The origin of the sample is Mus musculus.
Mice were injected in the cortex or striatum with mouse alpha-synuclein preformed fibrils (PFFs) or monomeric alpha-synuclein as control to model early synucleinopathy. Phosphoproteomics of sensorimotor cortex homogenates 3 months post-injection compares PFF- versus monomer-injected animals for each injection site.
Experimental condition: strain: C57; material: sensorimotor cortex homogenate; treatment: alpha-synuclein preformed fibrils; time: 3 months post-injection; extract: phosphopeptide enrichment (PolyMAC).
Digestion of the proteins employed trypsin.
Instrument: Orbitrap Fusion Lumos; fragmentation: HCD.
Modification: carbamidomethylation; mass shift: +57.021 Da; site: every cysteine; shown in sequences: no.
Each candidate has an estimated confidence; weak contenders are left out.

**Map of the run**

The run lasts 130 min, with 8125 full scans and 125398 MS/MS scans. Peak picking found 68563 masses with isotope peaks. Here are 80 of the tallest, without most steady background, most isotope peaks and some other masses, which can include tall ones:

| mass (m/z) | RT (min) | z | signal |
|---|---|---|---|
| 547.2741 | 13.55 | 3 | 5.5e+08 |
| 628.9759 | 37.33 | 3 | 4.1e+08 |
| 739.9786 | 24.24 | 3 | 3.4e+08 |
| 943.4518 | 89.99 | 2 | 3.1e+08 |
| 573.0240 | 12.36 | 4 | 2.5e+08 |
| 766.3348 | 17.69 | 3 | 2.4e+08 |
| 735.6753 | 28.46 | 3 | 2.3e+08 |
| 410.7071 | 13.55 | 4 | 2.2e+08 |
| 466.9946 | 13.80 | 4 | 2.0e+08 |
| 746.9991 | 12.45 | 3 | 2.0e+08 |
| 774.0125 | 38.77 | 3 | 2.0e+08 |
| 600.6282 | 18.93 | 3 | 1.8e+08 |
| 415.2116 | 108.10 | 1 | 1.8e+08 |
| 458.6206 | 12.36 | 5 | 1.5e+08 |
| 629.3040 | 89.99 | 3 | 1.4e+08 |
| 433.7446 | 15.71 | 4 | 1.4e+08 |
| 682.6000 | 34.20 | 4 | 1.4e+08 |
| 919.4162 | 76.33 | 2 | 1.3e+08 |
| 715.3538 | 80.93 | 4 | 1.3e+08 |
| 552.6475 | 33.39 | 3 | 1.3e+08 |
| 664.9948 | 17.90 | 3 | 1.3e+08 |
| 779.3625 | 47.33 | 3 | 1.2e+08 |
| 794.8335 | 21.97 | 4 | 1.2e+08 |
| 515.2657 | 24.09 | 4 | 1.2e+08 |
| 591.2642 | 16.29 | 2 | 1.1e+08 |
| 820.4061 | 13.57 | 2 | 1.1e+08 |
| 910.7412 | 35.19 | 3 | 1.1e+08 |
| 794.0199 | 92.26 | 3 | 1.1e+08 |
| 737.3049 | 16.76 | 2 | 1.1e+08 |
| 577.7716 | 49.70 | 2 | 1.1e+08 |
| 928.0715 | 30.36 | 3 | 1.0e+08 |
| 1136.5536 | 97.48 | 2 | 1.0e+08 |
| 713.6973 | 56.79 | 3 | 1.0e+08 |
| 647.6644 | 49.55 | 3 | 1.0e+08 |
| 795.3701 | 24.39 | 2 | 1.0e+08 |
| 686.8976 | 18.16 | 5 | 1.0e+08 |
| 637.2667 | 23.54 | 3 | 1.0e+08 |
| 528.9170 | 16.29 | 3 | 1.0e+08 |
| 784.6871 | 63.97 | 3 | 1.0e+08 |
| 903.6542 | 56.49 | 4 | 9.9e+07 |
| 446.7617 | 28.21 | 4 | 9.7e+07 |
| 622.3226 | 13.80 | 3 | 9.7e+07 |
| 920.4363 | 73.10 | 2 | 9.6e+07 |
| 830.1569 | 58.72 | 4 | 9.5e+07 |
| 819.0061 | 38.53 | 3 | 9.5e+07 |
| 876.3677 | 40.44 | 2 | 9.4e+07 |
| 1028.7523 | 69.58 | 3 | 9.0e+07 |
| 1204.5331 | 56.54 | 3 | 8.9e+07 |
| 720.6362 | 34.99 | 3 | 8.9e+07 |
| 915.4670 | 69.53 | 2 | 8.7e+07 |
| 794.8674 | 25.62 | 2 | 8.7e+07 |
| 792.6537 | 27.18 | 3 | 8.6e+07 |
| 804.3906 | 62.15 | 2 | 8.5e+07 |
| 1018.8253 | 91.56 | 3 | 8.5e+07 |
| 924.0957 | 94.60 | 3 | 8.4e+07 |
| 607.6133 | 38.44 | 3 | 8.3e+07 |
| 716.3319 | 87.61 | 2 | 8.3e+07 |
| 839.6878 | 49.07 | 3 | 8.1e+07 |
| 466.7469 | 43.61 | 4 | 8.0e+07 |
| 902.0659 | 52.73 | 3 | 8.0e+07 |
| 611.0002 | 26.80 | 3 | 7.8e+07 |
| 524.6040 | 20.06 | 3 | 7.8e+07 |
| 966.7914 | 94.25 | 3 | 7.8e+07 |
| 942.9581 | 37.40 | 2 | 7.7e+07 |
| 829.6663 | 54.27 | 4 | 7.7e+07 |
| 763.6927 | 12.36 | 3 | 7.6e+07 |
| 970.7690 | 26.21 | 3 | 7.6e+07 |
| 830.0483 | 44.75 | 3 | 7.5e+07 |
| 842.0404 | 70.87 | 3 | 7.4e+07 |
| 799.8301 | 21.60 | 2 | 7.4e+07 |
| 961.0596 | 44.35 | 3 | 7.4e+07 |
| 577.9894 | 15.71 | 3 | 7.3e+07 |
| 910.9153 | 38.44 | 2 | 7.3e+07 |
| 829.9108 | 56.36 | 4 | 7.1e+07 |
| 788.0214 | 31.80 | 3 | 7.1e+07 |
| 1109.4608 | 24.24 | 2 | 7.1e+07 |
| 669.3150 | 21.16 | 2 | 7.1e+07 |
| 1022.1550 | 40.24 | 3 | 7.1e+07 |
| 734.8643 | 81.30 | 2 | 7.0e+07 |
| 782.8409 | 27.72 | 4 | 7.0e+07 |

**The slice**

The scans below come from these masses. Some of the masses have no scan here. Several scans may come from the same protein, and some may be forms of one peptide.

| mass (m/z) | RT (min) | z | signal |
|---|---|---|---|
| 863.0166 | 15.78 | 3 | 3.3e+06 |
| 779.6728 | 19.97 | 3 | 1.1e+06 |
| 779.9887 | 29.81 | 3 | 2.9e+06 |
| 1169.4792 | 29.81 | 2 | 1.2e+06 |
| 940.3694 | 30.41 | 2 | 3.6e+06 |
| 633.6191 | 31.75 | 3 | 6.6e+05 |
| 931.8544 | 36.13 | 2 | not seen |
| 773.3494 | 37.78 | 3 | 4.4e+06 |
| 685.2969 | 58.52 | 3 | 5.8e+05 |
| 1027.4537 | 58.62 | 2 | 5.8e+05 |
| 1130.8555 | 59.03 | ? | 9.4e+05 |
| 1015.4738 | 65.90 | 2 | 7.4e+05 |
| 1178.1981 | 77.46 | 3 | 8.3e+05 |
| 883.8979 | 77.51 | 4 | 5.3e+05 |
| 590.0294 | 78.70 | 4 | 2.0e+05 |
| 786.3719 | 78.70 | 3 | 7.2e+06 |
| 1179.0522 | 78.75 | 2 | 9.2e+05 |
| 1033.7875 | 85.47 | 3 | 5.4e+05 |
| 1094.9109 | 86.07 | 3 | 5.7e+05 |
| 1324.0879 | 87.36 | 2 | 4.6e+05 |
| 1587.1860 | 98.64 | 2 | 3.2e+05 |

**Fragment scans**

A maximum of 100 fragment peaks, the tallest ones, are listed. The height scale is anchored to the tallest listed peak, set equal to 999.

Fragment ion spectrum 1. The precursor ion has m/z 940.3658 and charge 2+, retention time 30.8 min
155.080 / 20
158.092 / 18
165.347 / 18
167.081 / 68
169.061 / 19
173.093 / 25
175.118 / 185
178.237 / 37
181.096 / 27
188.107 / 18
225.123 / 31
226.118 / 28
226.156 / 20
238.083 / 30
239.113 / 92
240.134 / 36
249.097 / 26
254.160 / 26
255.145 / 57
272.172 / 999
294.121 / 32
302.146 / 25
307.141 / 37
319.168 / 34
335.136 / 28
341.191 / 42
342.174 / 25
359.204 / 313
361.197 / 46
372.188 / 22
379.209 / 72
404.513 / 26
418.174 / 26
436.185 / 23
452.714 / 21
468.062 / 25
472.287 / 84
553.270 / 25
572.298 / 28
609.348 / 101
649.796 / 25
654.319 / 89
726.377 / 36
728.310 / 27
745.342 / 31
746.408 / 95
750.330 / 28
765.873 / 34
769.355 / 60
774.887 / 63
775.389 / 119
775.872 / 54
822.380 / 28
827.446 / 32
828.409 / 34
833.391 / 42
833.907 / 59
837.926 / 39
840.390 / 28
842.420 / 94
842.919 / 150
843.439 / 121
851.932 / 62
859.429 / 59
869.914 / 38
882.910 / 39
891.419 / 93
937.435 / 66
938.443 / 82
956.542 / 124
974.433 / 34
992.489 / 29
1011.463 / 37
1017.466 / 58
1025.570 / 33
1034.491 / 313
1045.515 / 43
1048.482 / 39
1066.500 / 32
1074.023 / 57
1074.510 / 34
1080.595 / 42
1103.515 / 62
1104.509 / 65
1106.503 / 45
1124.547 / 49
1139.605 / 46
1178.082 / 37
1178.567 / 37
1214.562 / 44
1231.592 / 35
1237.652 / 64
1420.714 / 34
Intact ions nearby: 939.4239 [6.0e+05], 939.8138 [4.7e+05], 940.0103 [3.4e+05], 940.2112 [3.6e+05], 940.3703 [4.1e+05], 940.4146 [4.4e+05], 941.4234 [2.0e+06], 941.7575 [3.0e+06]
Assignment: QGS[Phospho]PTQS[Phospho]PPADTSFGSR [90%]; else QGSPT[Phospho]QS[Phospho]PPADTSFGSR [5%]
Localization is not certain.
Labelled peaks, taking the likeliest candidate: 1034.491 y10, 175.118 y1, 654.319 y6, 937.435 y9, 1104.509 y11-H3PO4 M+1, 1103.515 y11-H3PO4, 769.355 y7, 1017.466 y10-NH3, 1231.592 y12-H3PO4, 319.168 y3, 840.390 y8, 822.380 y8-H2O, 553.270 y5, 302.146 y3-NH3, 169.061 b2-NH3, 158.092 a2

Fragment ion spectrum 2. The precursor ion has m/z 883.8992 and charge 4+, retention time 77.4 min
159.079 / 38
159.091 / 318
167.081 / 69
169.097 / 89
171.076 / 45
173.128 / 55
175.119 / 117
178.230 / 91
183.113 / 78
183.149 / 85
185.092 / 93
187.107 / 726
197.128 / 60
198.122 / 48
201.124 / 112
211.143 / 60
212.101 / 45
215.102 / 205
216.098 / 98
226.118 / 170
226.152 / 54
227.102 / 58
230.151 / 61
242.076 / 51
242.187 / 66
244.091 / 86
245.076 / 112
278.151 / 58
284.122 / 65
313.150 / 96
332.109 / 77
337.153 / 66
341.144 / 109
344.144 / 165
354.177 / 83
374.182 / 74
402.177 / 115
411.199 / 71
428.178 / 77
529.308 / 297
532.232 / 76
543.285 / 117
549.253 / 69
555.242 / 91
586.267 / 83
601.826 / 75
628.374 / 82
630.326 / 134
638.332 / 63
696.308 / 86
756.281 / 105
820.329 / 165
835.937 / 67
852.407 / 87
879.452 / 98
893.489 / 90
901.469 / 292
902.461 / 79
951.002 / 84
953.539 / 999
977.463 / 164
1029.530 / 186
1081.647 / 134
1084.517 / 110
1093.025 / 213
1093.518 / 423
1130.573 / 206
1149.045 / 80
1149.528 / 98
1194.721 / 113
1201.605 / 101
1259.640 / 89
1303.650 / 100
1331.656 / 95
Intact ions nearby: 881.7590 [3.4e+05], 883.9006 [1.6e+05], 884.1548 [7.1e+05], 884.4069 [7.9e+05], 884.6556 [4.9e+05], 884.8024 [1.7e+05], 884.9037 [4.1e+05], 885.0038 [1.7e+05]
Assignment: SGAWFFGSGPQQPS[Phospho]QDGTLSDTATGAGSEVPREK [35%]; else SGAWFFGSGPQQPSQDGTLS[Phospho]DTATGAGSEVPREK [25%]; else SGAWFFGSGPQQPSQDGT[Phospho]LSDTATGAGSEVPREK [20%]; else SGAWFFGSGPQQPSQDGTLSDT[Phospho]ATGAGSEVPREK [5%]
Localization is not certain.
Labelled peaks, taking the likeliest candidate: 1093.518 y22-H3PO4^2 M+1, 159.091 immonium W, 529.308 y4, 901.469 y8, 1093.025 y22-H3PO4^2, 1130.573 y11, 1029.530 y10, 402.177 b4, 1201.605 y12, 879.452 y18-H2O^2, 216.098 b3, 696.308 b6, 354.177 int(PQQ), 628.374 y5, 374.182 a4, 411.199 int(GPQQ), 549.253 b5

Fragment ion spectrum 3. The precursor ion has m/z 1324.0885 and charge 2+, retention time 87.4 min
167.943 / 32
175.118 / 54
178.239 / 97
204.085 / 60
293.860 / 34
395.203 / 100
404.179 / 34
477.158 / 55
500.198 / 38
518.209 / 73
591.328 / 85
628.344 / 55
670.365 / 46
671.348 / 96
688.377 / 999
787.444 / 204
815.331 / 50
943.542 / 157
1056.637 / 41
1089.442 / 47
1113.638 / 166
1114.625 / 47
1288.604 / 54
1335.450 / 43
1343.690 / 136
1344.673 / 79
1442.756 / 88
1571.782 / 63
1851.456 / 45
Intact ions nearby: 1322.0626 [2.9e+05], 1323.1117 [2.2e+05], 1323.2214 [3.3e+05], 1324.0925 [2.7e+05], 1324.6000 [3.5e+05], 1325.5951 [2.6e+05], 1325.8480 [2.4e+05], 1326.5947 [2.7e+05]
Assignment: ISDSDIS[Phospho]DYEVDDGIGVVPPVGYR [80%]
Labelled peaks: 688.377 y6, 787.444 y7, 1113.638 y11, 943.542 y9, 1343.690 y13, 395.203 y3, 671.348 y6-NH3, 1442.756 y14, 591.328 y5, 518.209 b5, 1571.782 y15, 175.118 y1, 815.331 b8-H3PO4, 1056.637 y10, 500.198 b5-H2O

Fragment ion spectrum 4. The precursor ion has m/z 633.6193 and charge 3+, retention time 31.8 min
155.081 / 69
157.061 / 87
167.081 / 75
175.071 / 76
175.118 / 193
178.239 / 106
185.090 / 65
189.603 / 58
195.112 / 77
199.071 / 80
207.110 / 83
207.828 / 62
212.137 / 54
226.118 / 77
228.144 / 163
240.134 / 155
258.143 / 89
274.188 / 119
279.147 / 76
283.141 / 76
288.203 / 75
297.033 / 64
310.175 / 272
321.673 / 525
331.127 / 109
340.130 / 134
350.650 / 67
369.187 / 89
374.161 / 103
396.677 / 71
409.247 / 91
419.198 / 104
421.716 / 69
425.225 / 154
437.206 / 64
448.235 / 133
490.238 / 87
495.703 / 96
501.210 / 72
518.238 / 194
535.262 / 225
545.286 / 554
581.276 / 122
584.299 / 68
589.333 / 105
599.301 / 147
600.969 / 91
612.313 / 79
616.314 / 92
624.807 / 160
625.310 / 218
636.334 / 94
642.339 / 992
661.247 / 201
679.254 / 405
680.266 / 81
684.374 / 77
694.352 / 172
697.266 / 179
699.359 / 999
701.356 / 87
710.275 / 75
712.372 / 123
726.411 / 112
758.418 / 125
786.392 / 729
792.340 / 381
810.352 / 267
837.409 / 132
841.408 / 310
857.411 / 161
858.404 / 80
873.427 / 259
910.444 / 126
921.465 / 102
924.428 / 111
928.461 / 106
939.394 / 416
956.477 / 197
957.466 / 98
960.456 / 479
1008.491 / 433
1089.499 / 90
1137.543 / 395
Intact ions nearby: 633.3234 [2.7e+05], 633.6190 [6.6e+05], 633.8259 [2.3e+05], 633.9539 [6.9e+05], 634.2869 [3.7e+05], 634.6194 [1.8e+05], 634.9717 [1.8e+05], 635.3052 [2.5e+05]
Assignment: RAS[Phospho]QSSLESSSGPPCIR [90%]; else RASQS[Phospho]SLESSSGPPCIR [5%]
Localization is not certain.
Labelled peaks, taking the likeliest candidate: 699.359 y6, 642.339 y5, 786.392 y7, 545.286 y4, 321.673 y5^2, 960.456 y9, 939.394 b8, 679.254 b6-H2O, 792.340 b7-H2O, 841.408 b8-H3PO4, 810.352 b7, 873.427 y8, 625.310 y5-NH3, 175.118 y1, 697.266 b6, 228.144 b2, 425.225 b4-H3PO4, 340.130 b6-H2O^2, 448.235 y3, 712.372 b7-H3PO4, 1089.499 y10, 157.061 int(SS-H2O), 195.112 int(PP), 175.071 int(SS), 288.203 y2, 396.677 b7-H2O^2, 155.081 int(GP)
Another precursor seems to contribute: KESYSVYVYK (2+, m/z 633.33): 258.143 b2, 310.175 y2, 409.247 y3, 921.465 y7, 956.477 b8, 1137.543 y9

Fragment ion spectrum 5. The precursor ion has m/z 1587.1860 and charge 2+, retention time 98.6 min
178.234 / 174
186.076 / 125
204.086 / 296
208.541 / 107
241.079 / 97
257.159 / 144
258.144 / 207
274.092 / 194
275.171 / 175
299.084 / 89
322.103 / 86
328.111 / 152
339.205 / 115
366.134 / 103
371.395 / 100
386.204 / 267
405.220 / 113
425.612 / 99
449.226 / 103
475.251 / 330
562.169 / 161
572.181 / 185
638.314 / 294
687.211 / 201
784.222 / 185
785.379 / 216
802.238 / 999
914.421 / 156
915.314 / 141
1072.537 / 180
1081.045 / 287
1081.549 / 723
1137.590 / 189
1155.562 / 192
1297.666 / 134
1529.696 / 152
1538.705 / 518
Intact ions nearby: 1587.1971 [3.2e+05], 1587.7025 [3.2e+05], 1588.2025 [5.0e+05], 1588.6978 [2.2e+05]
Assignment: [Acetyl]-SES[Phospho]EDDDIPQLSSHTLAALQEFYAEQK [65%]; else [Acetyl]-S[Phospho]ESEDDDIPQLSSHTLAALQEFYAEQK [25%]
Localization is not certain.
Labelled peaks, taking the likeliest candidate: 802.238 b7-H3PO4, 1081.549 y19^2 M+1, 475.251 y4, 638.314 y5, 1081.045 y19^2, 386.204 y3-H2O, 785.379 y6, 258.144 y2-NH3, 687.211 b6-H3PO4, 1155.562 y9, 1137.590 y20^2, 572.181 b5-H3PO4, 1072.537 y19-NH3^2, 275.171 y2, 914.421 y7, 328.111 b3-H3PO4, 257.159 y2-H2O, 915.314 b8-H3PO4, 241.079 b2-H2O

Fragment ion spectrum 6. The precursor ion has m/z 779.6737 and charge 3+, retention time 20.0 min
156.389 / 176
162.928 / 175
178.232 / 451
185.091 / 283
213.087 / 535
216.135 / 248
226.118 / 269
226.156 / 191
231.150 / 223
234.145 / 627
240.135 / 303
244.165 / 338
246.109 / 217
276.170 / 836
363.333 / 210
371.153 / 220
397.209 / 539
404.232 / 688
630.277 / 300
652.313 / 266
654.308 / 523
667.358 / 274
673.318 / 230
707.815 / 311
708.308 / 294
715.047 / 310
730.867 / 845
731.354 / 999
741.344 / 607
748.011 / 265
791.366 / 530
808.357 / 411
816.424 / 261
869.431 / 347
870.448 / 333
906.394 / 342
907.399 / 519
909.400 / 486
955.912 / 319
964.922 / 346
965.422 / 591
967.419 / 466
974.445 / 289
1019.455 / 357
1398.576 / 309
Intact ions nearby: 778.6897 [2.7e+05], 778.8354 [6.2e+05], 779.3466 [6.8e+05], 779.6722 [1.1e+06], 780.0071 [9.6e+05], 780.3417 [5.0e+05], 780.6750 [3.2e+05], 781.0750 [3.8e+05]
Assignment: FKQTTGSGSS[Phospho]QELDHEQYSK [20%]; else FKQTTGSGS[Phospho]SQELDHEQYSK [20%]; else FKQTTGS[Phospho]GSSQELDHEQYSK [20%]; else FKQT[Phospho]TGSGSSQELDHEQYSK [15%]
Localization is not certain.
Labelled peaks, taking the likeliest candidate: 276.170 b2, 404.232 b3, 234.145 y2, 397.209 y3, 791.366 y6, 654.308 y5, 906.394 y7, 630.277 y10-NH3^2, 216.135 y2-H2O, 246.109 int(TGS)

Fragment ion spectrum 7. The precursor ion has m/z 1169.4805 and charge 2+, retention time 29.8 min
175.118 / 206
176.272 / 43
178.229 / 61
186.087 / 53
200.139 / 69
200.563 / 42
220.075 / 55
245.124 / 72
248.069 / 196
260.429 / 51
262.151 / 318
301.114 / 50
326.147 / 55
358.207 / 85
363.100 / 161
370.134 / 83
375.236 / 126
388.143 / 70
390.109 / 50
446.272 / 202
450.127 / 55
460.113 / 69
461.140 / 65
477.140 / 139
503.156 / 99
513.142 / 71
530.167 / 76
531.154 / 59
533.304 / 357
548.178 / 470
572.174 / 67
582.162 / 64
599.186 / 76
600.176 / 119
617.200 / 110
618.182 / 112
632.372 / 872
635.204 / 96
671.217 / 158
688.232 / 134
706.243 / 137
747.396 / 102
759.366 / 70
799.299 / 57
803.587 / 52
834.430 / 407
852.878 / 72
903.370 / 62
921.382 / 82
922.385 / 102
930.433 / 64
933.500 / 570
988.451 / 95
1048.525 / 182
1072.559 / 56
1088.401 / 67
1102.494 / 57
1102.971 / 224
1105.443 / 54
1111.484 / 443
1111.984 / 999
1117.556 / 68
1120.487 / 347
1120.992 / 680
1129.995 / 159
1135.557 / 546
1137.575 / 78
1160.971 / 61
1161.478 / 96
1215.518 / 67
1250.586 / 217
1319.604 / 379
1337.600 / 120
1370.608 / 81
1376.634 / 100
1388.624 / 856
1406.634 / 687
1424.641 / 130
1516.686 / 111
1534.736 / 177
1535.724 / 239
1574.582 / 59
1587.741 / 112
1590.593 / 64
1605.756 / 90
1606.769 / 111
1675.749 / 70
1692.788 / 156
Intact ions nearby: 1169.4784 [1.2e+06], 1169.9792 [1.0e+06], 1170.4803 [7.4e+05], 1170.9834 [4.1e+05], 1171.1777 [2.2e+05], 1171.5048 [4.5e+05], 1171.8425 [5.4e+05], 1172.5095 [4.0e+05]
Assignment: SCDNASAKSS[Phospho]DSDVSDVSAISR [95%]
Labelled peaks: 632.372 y6, 1406.634 y14-H3PO4, 1120.992 p-H3PO4^2 M+1, 933.500 y9, 1135.557 y11, 548.178 b5, 834.430 y8, 1319.604 y13-H3PO4, 533.304 y5, 1120.487 p-H3PO4^2, 262.151 y2, 1250.586 y12, 175.118 y1, 446.272 y4, 248.069 b2, 1048.525 y10, 1534.736 y15-H3PO4, 363.100 b3, 1692.788 y17-H3PO4, 477.140 b4, 706.243 b7, 688.232 b7-H2O, 375.236 y3, 618.182 b6-NH3, 1606.769 y16-H3PO4 M+1, 617.200 b6-H2O, 747.396 y7, 635.204 b6, 1161.478 p-NH3^2 M+1, 1605.756 y16-H3PO4, 358.207 y3-NH3, 921.382 b9, 530.167 b5-H2O, 245.124 y2-NH3, 388.143 int(DNAS), 460.113 b4-NH3, 200.139 int(AK), 1117.556 y11-H2O, 903.370 b9-H2O, 1160.971 p-NH3^2, 531.154 b5-NH3, 220.075 a2, 186.087 int(NA), 301.114 int(DNA), 390.109 int(CDN)

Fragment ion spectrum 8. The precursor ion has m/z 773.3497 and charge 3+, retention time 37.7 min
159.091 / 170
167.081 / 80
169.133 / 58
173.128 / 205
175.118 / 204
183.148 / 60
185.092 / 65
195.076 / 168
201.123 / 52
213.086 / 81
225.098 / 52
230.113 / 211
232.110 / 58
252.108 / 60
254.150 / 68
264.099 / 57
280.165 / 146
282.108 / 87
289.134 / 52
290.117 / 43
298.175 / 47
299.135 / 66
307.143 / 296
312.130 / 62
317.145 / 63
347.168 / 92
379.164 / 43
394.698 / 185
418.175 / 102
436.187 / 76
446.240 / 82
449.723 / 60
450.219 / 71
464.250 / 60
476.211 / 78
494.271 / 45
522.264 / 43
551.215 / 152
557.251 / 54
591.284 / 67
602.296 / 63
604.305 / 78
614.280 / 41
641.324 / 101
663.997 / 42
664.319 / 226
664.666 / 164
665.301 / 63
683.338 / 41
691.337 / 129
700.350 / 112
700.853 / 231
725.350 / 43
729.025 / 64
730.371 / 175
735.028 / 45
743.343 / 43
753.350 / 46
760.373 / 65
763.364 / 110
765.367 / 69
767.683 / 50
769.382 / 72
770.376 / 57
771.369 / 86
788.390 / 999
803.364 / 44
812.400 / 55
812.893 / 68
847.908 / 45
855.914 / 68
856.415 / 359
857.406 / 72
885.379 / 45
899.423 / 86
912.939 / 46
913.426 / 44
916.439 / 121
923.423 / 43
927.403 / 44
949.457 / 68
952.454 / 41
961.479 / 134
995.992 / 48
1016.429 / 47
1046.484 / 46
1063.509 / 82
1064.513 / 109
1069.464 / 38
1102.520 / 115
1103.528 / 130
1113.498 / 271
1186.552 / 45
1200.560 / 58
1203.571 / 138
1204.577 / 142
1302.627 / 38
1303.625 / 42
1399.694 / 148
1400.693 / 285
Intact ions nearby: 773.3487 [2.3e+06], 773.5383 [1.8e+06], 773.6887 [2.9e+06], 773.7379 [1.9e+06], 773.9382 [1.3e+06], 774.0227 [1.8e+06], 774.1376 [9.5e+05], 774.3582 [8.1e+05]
Assignment: ETS[Phospho]PISSHPVTWQPSKEGDR [70%]; else ET[Phospho]SPISSHPVTWQPSKEGDR [15%]
Localization is not certain.
Labelled peaks, taking the likeliest candidate: 788.390 y7, 175.118 y1, 394.698 y7^2, 159.091 immonium W, 1399.694 y12, 280.165 int(PIS-H2O), 1204.577 y10 M+1, 1203.571 y10, 1103.528 y9 M+1, 691.337 y6, 916.439 y8, 1102.520 y9, 700.350 y12^2, 347.168 y3, 899.423 y8-NH3, 771.369 y7-NH3, 213.086 b2-H2O, 476.211 y4, 604.305 y5, 450.219 y8-NH3^2, 765.367 b14-H3PO4^2, 855.914 y15^2, 760.373 y13-NH3^2, 602.296 y10^2, 312.130 int(SSH), 449.723 y8-H2O^2, 770.376 y7-H2O, 812.400 y14^2, 767.683 p-NH3^3, 298.175 int(PIS), 1186.552 y10-NH3, 522.264 int(PISSH), 1303.625 y11 M+1, 614.280 int(PSKEGD), 952.454 y17-NH3^2, 1302.627 y11

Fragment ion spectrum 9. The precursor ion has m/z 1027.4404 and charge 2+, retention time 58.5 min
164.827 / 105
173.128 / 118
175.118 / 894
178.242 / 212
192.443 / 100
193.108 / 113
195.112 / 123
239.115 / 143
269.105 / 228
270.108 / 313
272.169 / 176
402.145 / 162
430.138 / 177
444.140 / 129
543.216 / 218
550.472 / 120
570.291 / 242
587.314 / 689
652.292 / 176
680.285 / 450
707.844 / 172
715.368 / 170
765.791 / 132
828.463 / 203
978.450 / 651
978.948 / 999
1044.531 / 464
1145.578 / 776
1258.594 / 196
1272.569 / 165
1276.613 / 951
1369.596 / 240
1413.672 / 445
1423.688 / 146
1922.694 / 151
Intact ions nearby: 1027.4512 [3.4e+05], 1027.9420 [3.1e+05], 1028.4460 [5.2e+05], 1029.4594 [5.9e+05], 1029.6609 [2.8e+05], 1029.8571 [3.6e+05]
Assignment: S[Phospho]AECLHMTSELQPSLDR [99%]
Labelled peaks: 978.948 p-H3PO4^2 M+1, 1276.613 y11, 175.118 y1, 1145.578 y10, 587.314 y5, 978.450 p-H3PO4^2, 1044.531 y9, 680.285 b6-H3PO4, 1413.672 y12, 270.108 b3-H3PO4, 570.291 y5-NH3, 1369.596 b12-H3PO4, 269.105 int(HM), 543.216 b5-H3PO4, 828.463 y7, 1258.594 y11-H2O, 430.138 b4-H3PO4, 715.368 y6

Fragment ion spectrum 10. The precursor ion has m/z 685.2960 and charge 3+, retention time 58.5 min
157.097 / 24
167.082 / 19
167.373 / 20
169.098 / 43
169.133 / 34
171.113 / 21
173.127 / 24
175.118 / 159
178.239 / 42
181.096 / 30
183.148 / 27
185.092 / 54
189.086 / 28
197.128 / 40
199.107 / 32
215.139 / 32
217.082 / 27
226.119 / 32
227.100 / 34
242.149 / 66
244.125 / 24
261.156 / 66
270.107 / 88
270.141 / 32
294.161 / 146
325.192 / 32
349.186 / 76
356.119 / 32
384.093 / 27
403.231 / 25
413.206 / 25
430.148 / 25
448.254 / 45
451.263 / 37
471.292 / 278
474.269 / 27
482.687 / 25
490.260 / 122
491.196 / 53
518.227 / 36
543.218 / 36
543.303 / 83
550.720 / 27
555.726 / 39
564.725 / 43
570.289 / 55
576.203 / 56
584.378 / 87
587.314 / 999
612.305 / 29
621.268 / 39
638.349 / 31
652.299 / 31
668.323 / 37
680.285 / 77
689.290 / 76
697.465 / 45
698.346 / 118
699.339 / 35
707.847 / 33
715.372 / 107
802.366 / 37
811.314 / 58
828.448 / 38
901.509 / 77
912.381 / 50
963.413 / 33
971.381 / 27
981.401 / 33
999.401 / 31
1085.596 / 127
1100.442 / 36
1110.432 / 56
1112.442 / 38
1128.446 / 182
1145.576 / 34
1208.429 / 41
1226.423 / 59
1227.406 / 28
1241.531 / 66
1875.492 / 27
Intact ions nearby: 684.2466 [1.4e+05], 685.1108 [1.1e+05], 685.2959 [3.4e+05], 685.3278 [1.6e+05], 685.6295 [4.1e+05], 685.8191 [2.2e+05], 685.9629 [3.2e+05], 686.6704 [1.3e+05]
Same neutral mass as scan 9, at another charge and at about the same time. Recurring here: that scan's y1, y5, y6, y7 and y10.
Assignment: S[Phospho]AECLHMTSELQPSLDR [99%]
Labelled peaks: 587.314 y5, 1128.446 b10-H3PO4, 175.118 y1, 294.161 y5^2, 490.260 y4, 698.346 y6-NH3, 715.372 y6, 270.107 b3-H3PO4, 680.285 b6-H3PO4, 349.186 y6-H2O^2, 242.149 int(LQ), 1241.531 b11-H3PO4, 1226.423 b10, 811.314 b7-H3PO4, 570.289 y5-NH3, 185.092 int(PS), 912.381 b8-H3PO4, 564.725 b10-H3PO4^2, 621.268 b11-H3PO4^2, 828.448 y7, 543.218 b5-H3PO4, 1145.576 y10, 226.119 int(QP), 999.401 b9-H3PO4, 189.086 int(TS), 217.082 int(SE), 403.231 y3, 157.097 int(PS-CO), 167.082 int(PS-H2O)

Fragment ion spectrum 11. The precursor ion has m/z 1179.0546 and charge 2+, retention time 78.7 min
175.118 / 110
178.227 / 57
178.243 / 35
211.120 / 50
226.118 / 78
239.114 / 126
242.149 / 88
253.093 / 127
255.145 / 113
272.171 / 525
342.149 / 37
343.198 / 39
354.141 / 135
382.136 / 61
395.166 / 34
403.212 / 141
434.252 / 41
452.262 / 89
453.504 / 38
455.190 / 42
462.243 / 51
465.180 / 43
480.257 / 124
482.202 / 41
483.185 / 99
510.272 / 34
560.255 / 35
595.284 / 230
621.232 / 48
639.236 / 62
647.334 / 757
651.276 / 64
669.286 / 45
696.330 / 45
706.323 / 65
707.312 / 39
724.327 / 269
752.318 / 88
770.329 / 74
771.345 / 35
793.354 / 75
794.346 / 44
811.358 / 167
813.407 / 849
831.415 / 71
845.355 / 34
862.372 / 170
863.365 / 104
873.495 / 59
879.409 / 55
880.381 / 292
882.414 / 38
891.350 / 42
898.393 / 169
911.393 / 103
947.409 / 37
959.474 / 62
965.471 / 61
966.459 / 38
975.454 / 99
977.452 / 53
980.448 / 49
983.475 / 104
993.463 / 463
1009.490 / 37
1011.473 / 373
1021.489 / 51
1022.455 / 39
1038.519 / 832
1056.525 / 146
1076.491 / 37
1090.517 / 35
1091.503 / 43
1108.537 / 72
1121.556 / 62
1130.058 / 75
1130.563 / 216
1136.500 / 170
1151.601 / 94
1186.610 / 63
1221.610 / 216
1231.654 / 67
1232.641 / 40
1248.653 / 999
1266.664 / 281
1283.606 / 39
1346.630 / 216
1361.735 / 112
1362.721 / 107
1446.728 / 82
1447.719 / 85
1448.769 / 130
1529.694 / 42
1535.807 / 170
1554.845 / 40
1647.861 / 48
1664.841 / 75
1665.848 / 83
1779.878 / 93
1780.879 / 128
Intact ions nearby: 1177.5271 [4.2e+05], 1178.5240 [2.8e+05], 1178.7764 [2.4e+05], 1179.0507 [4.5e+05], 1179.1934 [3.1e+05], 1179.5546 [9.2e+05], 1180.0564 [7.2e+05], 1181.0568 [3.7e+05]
Assignment: LQTHDESSLPLPQPS[Phospho]PFMPR [99%]
Labelled peaks: 1248.653 y11-H3PO4, 813.407 y7-H3PO4, 1038.519 y9-H3PO4, 647.334 y5, 272.171 y2, 993.463 b9-H2O, 1011.473 b9, 880.381 b8-H2O, 724.327 b6, 595.284 b5, 1221.610 b11, 1346.630 y11, 1136.500 y9, 1535.807 y14-H3PO4, 898.393 b8, 811.358 b7, 403.212 y3, 354.141 int(THD), 1448.769 y13-H3PO4, 1780.879 y16-H3PO4 M+1, 253.093 int(HD), 239.114 int(TH), 480.257 b4, 255.145 y2-NH3, 1361.735 y12-H3PO4, 175.118 y1, 983.475 a9, 911.393 y7, 483.185 int(THDE), 1151.601 y10-H3PO4, 1779.878 y16-H3PO4, 452.262 a4, 242.149 b2, 1665.848 y15-H3PO4 M+1, 1446.728 b13, 226.118 int(PQ), 793.354 b7-H2O, 1130.058 p-H3PO4^2, 1664.841 y15-H3PO4, 1108.537 b10, 706.323 b6-H2O, 382.136 int(HDE), 462.243 b4-H2O, 211.120 int(TH-CO), 696.330 a6, 1091.503 b10-NH3, 482.202 int(QTHD), 343.198 b3, 1009.490 y18-H3PO4^2, 1090.517 b10-H2O

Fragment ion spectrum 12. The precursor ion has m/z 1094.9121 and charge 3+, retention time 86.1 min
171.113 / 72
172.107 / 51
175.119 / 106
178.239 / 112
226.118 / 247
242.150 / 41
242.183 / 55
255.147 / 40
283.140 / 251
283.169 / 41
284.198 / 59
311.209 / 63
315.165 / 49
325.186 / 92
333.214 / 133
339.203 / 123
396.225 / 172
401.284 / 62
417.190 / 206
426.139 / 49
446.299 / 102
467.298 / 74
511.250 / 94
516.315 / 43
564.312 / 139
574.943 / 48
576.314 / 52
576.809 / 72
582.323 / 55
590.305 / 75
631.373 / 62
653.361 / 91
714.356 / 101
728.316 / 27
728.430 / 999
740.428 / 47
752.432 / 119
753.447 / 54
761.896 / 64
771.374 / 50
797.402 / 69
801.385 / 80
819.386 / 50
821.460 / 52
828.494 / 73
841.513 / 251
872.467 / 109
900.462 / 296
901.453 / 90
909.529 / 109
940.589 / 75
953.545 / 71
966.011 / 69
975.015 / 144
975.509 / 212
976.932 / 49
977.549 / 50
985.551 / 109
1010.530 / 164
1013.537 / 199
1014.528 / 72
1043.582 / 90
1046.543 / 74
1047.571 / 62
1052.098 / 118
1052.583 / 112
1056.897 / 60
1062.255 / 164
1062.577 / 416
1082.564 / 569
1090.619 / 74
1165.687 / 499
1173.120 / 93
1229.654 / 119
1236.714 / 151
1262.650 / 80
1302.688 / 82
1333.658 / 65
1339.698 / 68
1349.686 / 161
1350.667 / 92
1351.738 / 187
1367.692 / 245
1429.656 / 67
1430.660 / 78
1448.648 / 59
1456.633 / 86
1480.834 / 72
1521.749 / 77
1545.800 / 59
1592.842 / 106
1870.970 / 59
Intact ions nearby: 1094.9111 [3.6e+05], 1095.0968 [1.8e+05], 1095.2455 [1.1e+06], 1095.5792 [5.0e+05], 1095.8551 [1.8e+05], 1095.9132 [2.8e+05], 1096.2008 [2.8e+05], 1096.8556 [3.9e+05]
Assignment: MERPSISVIS[Phospho]PTSPGALKDAPQVLPGQLSVK [95%]
Labelled peaks: 728.430 y7, 1082.564 b10-H3PO4, 1165.687 y11, 900.462 b8, 841.513 y8, 283.140 int(PGQ), 226.118 int(PQ), 1367.692 b13-H3PO4, 975.509 b19-H3PO4^2 M+1, 417.190 b3, 1013.537 b9, 1351.738 y13, 396.225 int(APQV), 1010.530 b20-H3PO4^2, 1062.255 p-H3PO4^3, 1236.714 y12, 975.015 b19-H3PO4^2, 333.214 y3, 339.203 int(PGAL), 1052.098 y21^2, 909.529 y18^2, 872.467 a8, 985.551 a9, 1592.842 b16-H3PO4, 446.299 y4, 714.356 b6, 511.250 int(PTSPGA), 325.186 int(PQV), 1043.582 y21-NH3^2, 801.385 b7, 1521.749 b15-H3PO4, 940.589 y9, 590.305 b11-H3PO4^2, 467.298 int(PGALK), 631.373 y6, 1448.648 b13-NH3, 242.183 int(LK), 582.323 int(PGALKD), 315.165 int(KDA), 740.428 y14^2, 242.150 int(QL)
Another precursor seems to contribute: AVLASMDNENMHTPDIGGQGTTSQAIQDIIR (3+, m/z 1095.19): 171.113 b2, 175.119 y1, 284.198 b3, 401.284 y3, 516.315 y4, 828.494 y7

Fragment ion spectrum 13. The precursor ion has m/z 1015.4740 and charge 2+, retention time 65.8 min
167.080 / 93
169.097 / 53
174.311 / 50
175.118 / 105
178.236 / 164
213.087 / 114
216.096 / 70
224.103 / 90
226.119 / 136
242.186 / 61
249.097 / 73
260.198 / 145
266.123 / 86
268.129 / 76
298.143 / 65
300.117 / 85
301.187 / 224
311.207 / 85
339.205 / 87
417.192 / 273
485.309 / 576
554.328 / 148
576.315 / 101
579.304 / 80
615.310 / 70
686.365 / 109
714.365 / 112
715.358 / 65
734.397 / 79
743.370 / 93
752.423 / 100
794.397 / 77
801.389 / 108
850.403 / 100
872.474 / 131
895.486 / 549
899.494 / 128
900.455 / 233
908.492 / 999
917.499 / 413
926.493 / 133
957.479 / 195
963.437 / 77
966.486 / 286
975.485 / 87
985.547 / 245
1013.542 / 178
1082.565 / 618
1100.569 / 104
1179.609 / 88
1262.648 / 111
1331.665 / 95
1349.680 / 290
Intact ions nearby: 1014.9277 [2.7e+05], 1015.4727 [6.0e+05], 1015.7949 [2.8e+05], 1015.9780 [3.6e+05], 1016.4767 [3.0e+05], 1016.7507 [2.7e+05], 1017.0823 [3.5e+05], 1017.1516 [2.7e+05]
Against scan 12, this peptide measures about 1252.78 Da lighter. Shared peaks include that scan's b3, b6, b7, b8 and b9.
Assignment: MERPSISVIS[Phospho]PTS[Phospho]PGALK [95%]
Labelled peaks: 1082.565 b10-H3PO4, 485.309 y5, 966.486 p-H3PO4^2, 417.192 b3, 985.547 a9, 900.455 b8, 1013.542 b9, 554.328 y6-H3PO4, 260.198 y2, 226.119 int(PGA), 714.365 b6, 686.365 a6, 801.389 b7, 850.403 y8, 752.423 y8-H3PO4, 1179.609 b11-H3PO4, 242.186 y2-H2O

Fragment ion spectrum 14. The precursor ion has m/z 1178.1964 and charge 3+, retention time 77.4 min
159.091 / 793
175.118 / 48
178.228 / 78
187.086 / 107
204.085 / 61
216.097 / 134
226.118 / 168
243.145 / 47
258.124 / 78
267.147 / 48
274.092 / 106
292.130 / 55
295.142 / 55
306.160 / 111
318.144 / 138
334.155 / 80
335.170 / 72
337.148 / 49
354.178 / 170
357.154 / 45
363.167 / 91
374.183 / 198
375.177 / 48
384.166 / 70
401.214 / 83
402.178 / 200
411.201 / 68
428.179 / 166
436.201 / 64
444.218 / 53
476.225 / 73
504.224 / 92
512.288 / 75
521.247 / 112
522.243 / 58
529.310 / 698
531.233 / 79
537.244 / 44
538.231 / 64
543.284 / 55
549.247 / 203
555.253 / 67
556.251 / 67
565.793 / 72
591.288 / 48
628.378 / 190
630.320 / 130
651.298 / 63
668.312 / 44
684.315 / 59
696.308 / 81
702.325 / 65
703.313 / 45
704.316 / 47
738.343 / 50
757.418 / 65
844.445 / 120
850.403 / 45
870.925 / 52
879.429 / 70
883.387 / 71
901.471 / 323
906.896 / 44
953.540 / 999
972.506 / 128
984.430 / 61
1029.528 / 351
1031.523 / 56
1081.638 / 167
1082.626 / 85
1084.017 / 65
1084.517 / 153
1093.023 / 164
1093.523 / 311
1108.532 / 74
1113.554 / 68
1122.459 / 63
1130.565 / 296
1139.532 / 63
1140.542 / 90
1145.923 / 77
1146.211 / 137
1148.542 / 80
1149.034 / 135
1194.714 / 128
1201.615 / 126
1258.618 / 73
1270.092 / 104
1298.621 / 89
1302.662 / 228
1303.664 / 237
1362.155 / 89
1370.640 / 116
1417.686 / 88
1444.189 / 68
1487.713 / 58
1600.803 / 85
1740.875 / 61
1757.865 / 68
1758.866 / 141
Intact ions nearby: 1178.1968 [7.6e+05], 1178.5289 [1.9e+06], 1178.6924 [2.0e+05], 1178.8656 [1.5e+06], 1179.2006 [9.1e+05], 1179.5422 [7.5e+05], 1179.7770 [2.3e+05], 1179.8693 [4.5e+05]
Assignment: SGAWFFGSGPQQPSQDGTLS[Phospho]DTATGAGSEVPREK [55%]; else SGAWFFGSGPQQPSQDGT[Phospho]LSDTATGAGSEVPREK [35%]; else SGAWFFGSGPQQPS[Phospho]QDGTLSDTATGAGSEVPREK [5%]
Localization is not certain.
Labelled peaks, taking the likeliest candidate: 159.091 immonium W, 529.310 y4, 1029.528 y10, 901.471 y8, 1093.523 y22-H3PO4^2 M+1, 1130.565 y11, 1303.664 y13 M+1, 1302.662 y13, 549.247 b5, 402.178 b4, 374.183 a4, 628.378 y5, 354.178 int(PQQ), 428.179 int(PSQD), 1093.023 y22-H3PO4^2, 1758.866 y18-H3PO4 M+1, 216.097 b3, 972.506 y9, 1201.615 y12, 844.445 y7, 521.247 a5, 1417.686 y14, 696.308 b6, 531.233 b5-H2O, 512.288 y4-NH3, 565.793 y11^2, 384.166 b4-H2O, 879.429 y18-H3PO4^2, 411.201 int(GPQQ), 1113.554 y11-NH3, 1757.865 y18-H3PO4, 757.418 y6, 292.130 int(FGS)

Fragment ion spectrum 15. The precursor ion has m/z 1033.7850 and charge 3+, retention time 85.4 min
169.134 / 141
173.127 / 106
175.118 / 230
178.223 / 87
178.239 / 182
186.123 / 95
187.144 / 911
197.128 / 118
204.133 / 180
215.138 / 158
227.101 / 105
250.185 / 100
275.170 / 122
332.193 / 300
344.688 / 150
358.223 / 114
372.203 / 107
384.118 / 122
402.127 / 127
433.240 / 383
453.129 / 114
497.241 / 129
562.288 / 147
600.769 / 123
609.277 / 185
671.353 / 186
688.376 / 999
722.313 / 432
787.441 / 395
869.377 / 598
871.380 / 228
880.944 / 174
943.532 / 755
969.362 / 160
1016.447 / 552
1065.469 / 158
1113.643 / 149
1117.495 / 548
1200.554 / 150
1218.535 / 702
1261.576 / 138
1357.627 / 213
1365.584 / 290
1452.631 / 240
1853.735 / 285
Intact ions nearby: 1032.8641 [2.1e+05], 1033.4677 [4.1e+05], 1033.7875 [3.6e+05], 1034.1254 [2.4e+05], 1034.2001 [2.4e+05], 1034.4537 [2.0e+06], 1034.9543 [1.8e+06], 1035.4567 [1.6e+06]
Assignment: SQRIS[Phospho]DSDIS[Phospho]DYEVDDGIGVVPPVGYR isolated at M+1 [30%]; else SQRISDS[Phospho]DIS[Phospho]DYEVDDGIGVVPPVGYR isolated at M+1 [20%]; else SQRIS[Phospho]DSDISDY[Phospho]EVDDGIGVVPPVGYR isolated at M+1 [15%]; else S[Phospho]QRISDSDIS[Phospho]DYEVDDGIGVVPPVGYR isolated at M+1 [10%]
Localization is not certain.
Labelled peaks, taking the likeliest candidate: 688.376 y6, 943.532 y9, 787.441 y7, 175.118 y1, 871.380 b8-H3PO4, 671.353 y6-NH3, 969.362 b8, 344.688 y6^2, 1113.643 y11, 372.203 b3

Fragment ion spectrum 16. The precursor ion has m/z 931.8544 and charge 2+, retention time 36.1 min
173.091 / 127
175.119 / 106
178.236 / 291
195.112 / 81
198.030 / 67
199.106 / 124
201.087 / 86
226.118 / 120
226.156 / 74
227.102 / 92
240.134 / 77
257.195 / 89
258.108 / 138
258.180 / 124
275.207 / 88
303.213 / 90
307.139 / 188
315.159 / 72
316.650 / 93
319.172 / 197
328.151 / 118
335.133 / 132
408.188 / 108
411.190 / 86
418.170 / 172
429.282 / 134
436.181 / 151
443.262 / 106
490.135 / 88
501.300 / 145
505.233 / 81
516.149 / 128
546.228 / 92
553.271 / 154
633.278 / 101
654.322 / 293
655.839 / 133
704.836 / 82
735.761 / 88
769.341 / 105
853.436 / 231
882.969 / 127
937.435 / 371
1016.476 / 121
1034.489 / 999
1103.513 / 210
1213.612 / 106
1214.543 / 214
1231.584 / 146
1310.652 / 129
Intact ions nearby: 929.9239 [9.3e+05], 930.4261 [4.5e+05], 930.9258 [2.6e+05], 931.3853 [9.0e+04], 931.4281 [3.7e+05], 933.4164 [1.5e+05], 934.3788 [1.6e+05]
Relative to scan 1, this peptide measures about 17.02 Da lighter. The peaks in common include scan 1's y1, y3, y5, y6, y7, y9 and y10.
Assignment: [Gln->pyro-Glu]-QGS[Phospho]PTQS[Phospho]PPADTSFGSR [90%]; else [Gln->pyro-Glu]-QGSPT[Phospho]QS[Phospho]PPADTSFGSR [10%]
Localization is not certain.
Labelled peaks, taking the likeliest candidate: 1034.489 y10, 937.435 y9, 654.322 y6, 1103.513 y11-H3PO4, 319.172 y3, 553.271 y5, 436.181 b5-H3PO4, 335.133 b4-H3PO4, 516.149 b5-H2O, 199.106 int(PT), 1016.476 y10-H2O, 175.119 y1, 769.341 y7, 195.112 int(PP)

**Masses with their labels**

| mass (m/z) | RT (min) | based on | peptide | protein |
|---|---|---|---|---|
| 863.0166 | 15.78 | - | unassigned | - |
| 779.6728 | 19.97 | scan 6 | FKQTTGSGSS[Phospho]QELDHEQYSK (only a guess) | Rims1, if the peptide is right |
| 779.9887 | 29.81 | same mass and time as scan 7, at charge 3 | SCDNASAKSS[Phospho]DSDVSDVSAISR | Rims1 |
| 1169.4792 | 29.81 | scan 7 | SCDNASAKSS[Phospho]DSDVSDVSAISR | Rims1 |
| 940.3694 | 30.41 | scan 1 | QGS[Phospho]PTQS[Phospho]PPADTSFGSR (site uncertain) | Rims1 |
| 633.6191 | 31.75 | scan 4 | RAS[Phospho]QSSLESSSGPPCIR (site uncertain) | Rims1 |
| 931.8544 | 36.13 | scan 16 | [Gln->pyro-Glu]-QGS[Phospho]PTQS[Phospho]PPADTSFGSR (site uncertain) | Rims1 |
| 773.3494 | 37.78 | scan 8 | ETS[Phospho]PISSHPVTWQPSKEGDR (site uncertain) | Rims1 |
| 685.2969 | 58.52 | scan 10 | S[Phospho]AECLHMTSELQPSLDR | Rims1 |
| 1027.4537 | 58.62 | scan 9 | S[Phospho]AECLHMTSELQPSLDR | Rims1 |
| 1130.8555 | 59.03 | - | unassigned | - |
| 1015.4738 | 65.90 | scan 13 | MERPSISVIS[Phospho]PTS[Phospho]PGALK | Rims1 |
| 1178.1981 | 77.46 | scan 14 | SGAWFFGSGPQQPSQDGTLS[Phospho]DTATGAGSEVPREK (site uncertain) | Rims1 |
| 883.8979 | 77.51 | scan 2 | SGAWFFGSGPQQPS[Phospho]QDGTLSDTATGAGSEVPREK (site uncertain) | Rims1 |
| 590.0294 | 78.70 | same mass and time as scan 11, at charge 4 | LQTHDESSLPLPQPS[Phospho]PFMPR | Rims1 |
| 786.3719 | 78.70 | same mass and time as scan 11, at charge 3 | LQTHDESSLPLPQPS[Phospho]PFMPR | Rims1 |
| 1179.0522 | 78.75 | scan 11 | LQTHDESSLPLPQPS[Phospho]PFMPR | Rims1 |
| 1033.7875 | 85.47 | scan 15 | SQRIS[Phospho]DSDIS[Phospho]DYEVDDGIGVVPPVGYR isolated at M+1 (only a guess) | Rims1, if the peptide is right |
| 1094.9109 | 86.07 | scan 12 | MERPSISVIS[Phospho]PTSPGALKDAPQVLPGQLSVK | Rims1 |
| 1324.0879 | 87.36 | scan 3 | ISDSDIS[Phospho]DYEVDDGIGVVPPVGYR (uncertain) | Rims1, if the peptide is right |
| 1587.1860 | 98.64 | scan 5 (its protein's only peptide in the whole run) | [Acetyl]-SES[Phospho]EDDDIPQLSSHTLAALQEFYAEQK (site uncertain) | Eef1akmt1 (rests on one peptide) |

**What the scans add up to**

- Scans 1, 2, 4, 7, 8, 9, 10, 11, 12, 13, 14 and 16: 9 peptides of Regulating synaptic membrane exocytosis protein 1 (Rims1, Q99NE5). These scans cover residues 198-231, 411-430, 554-584, 702-721, 866-882, 1021-1037, 1102-1123 and 1446-1462 of its 1463 residues. Scans 3, 6 and 15 may belong here too.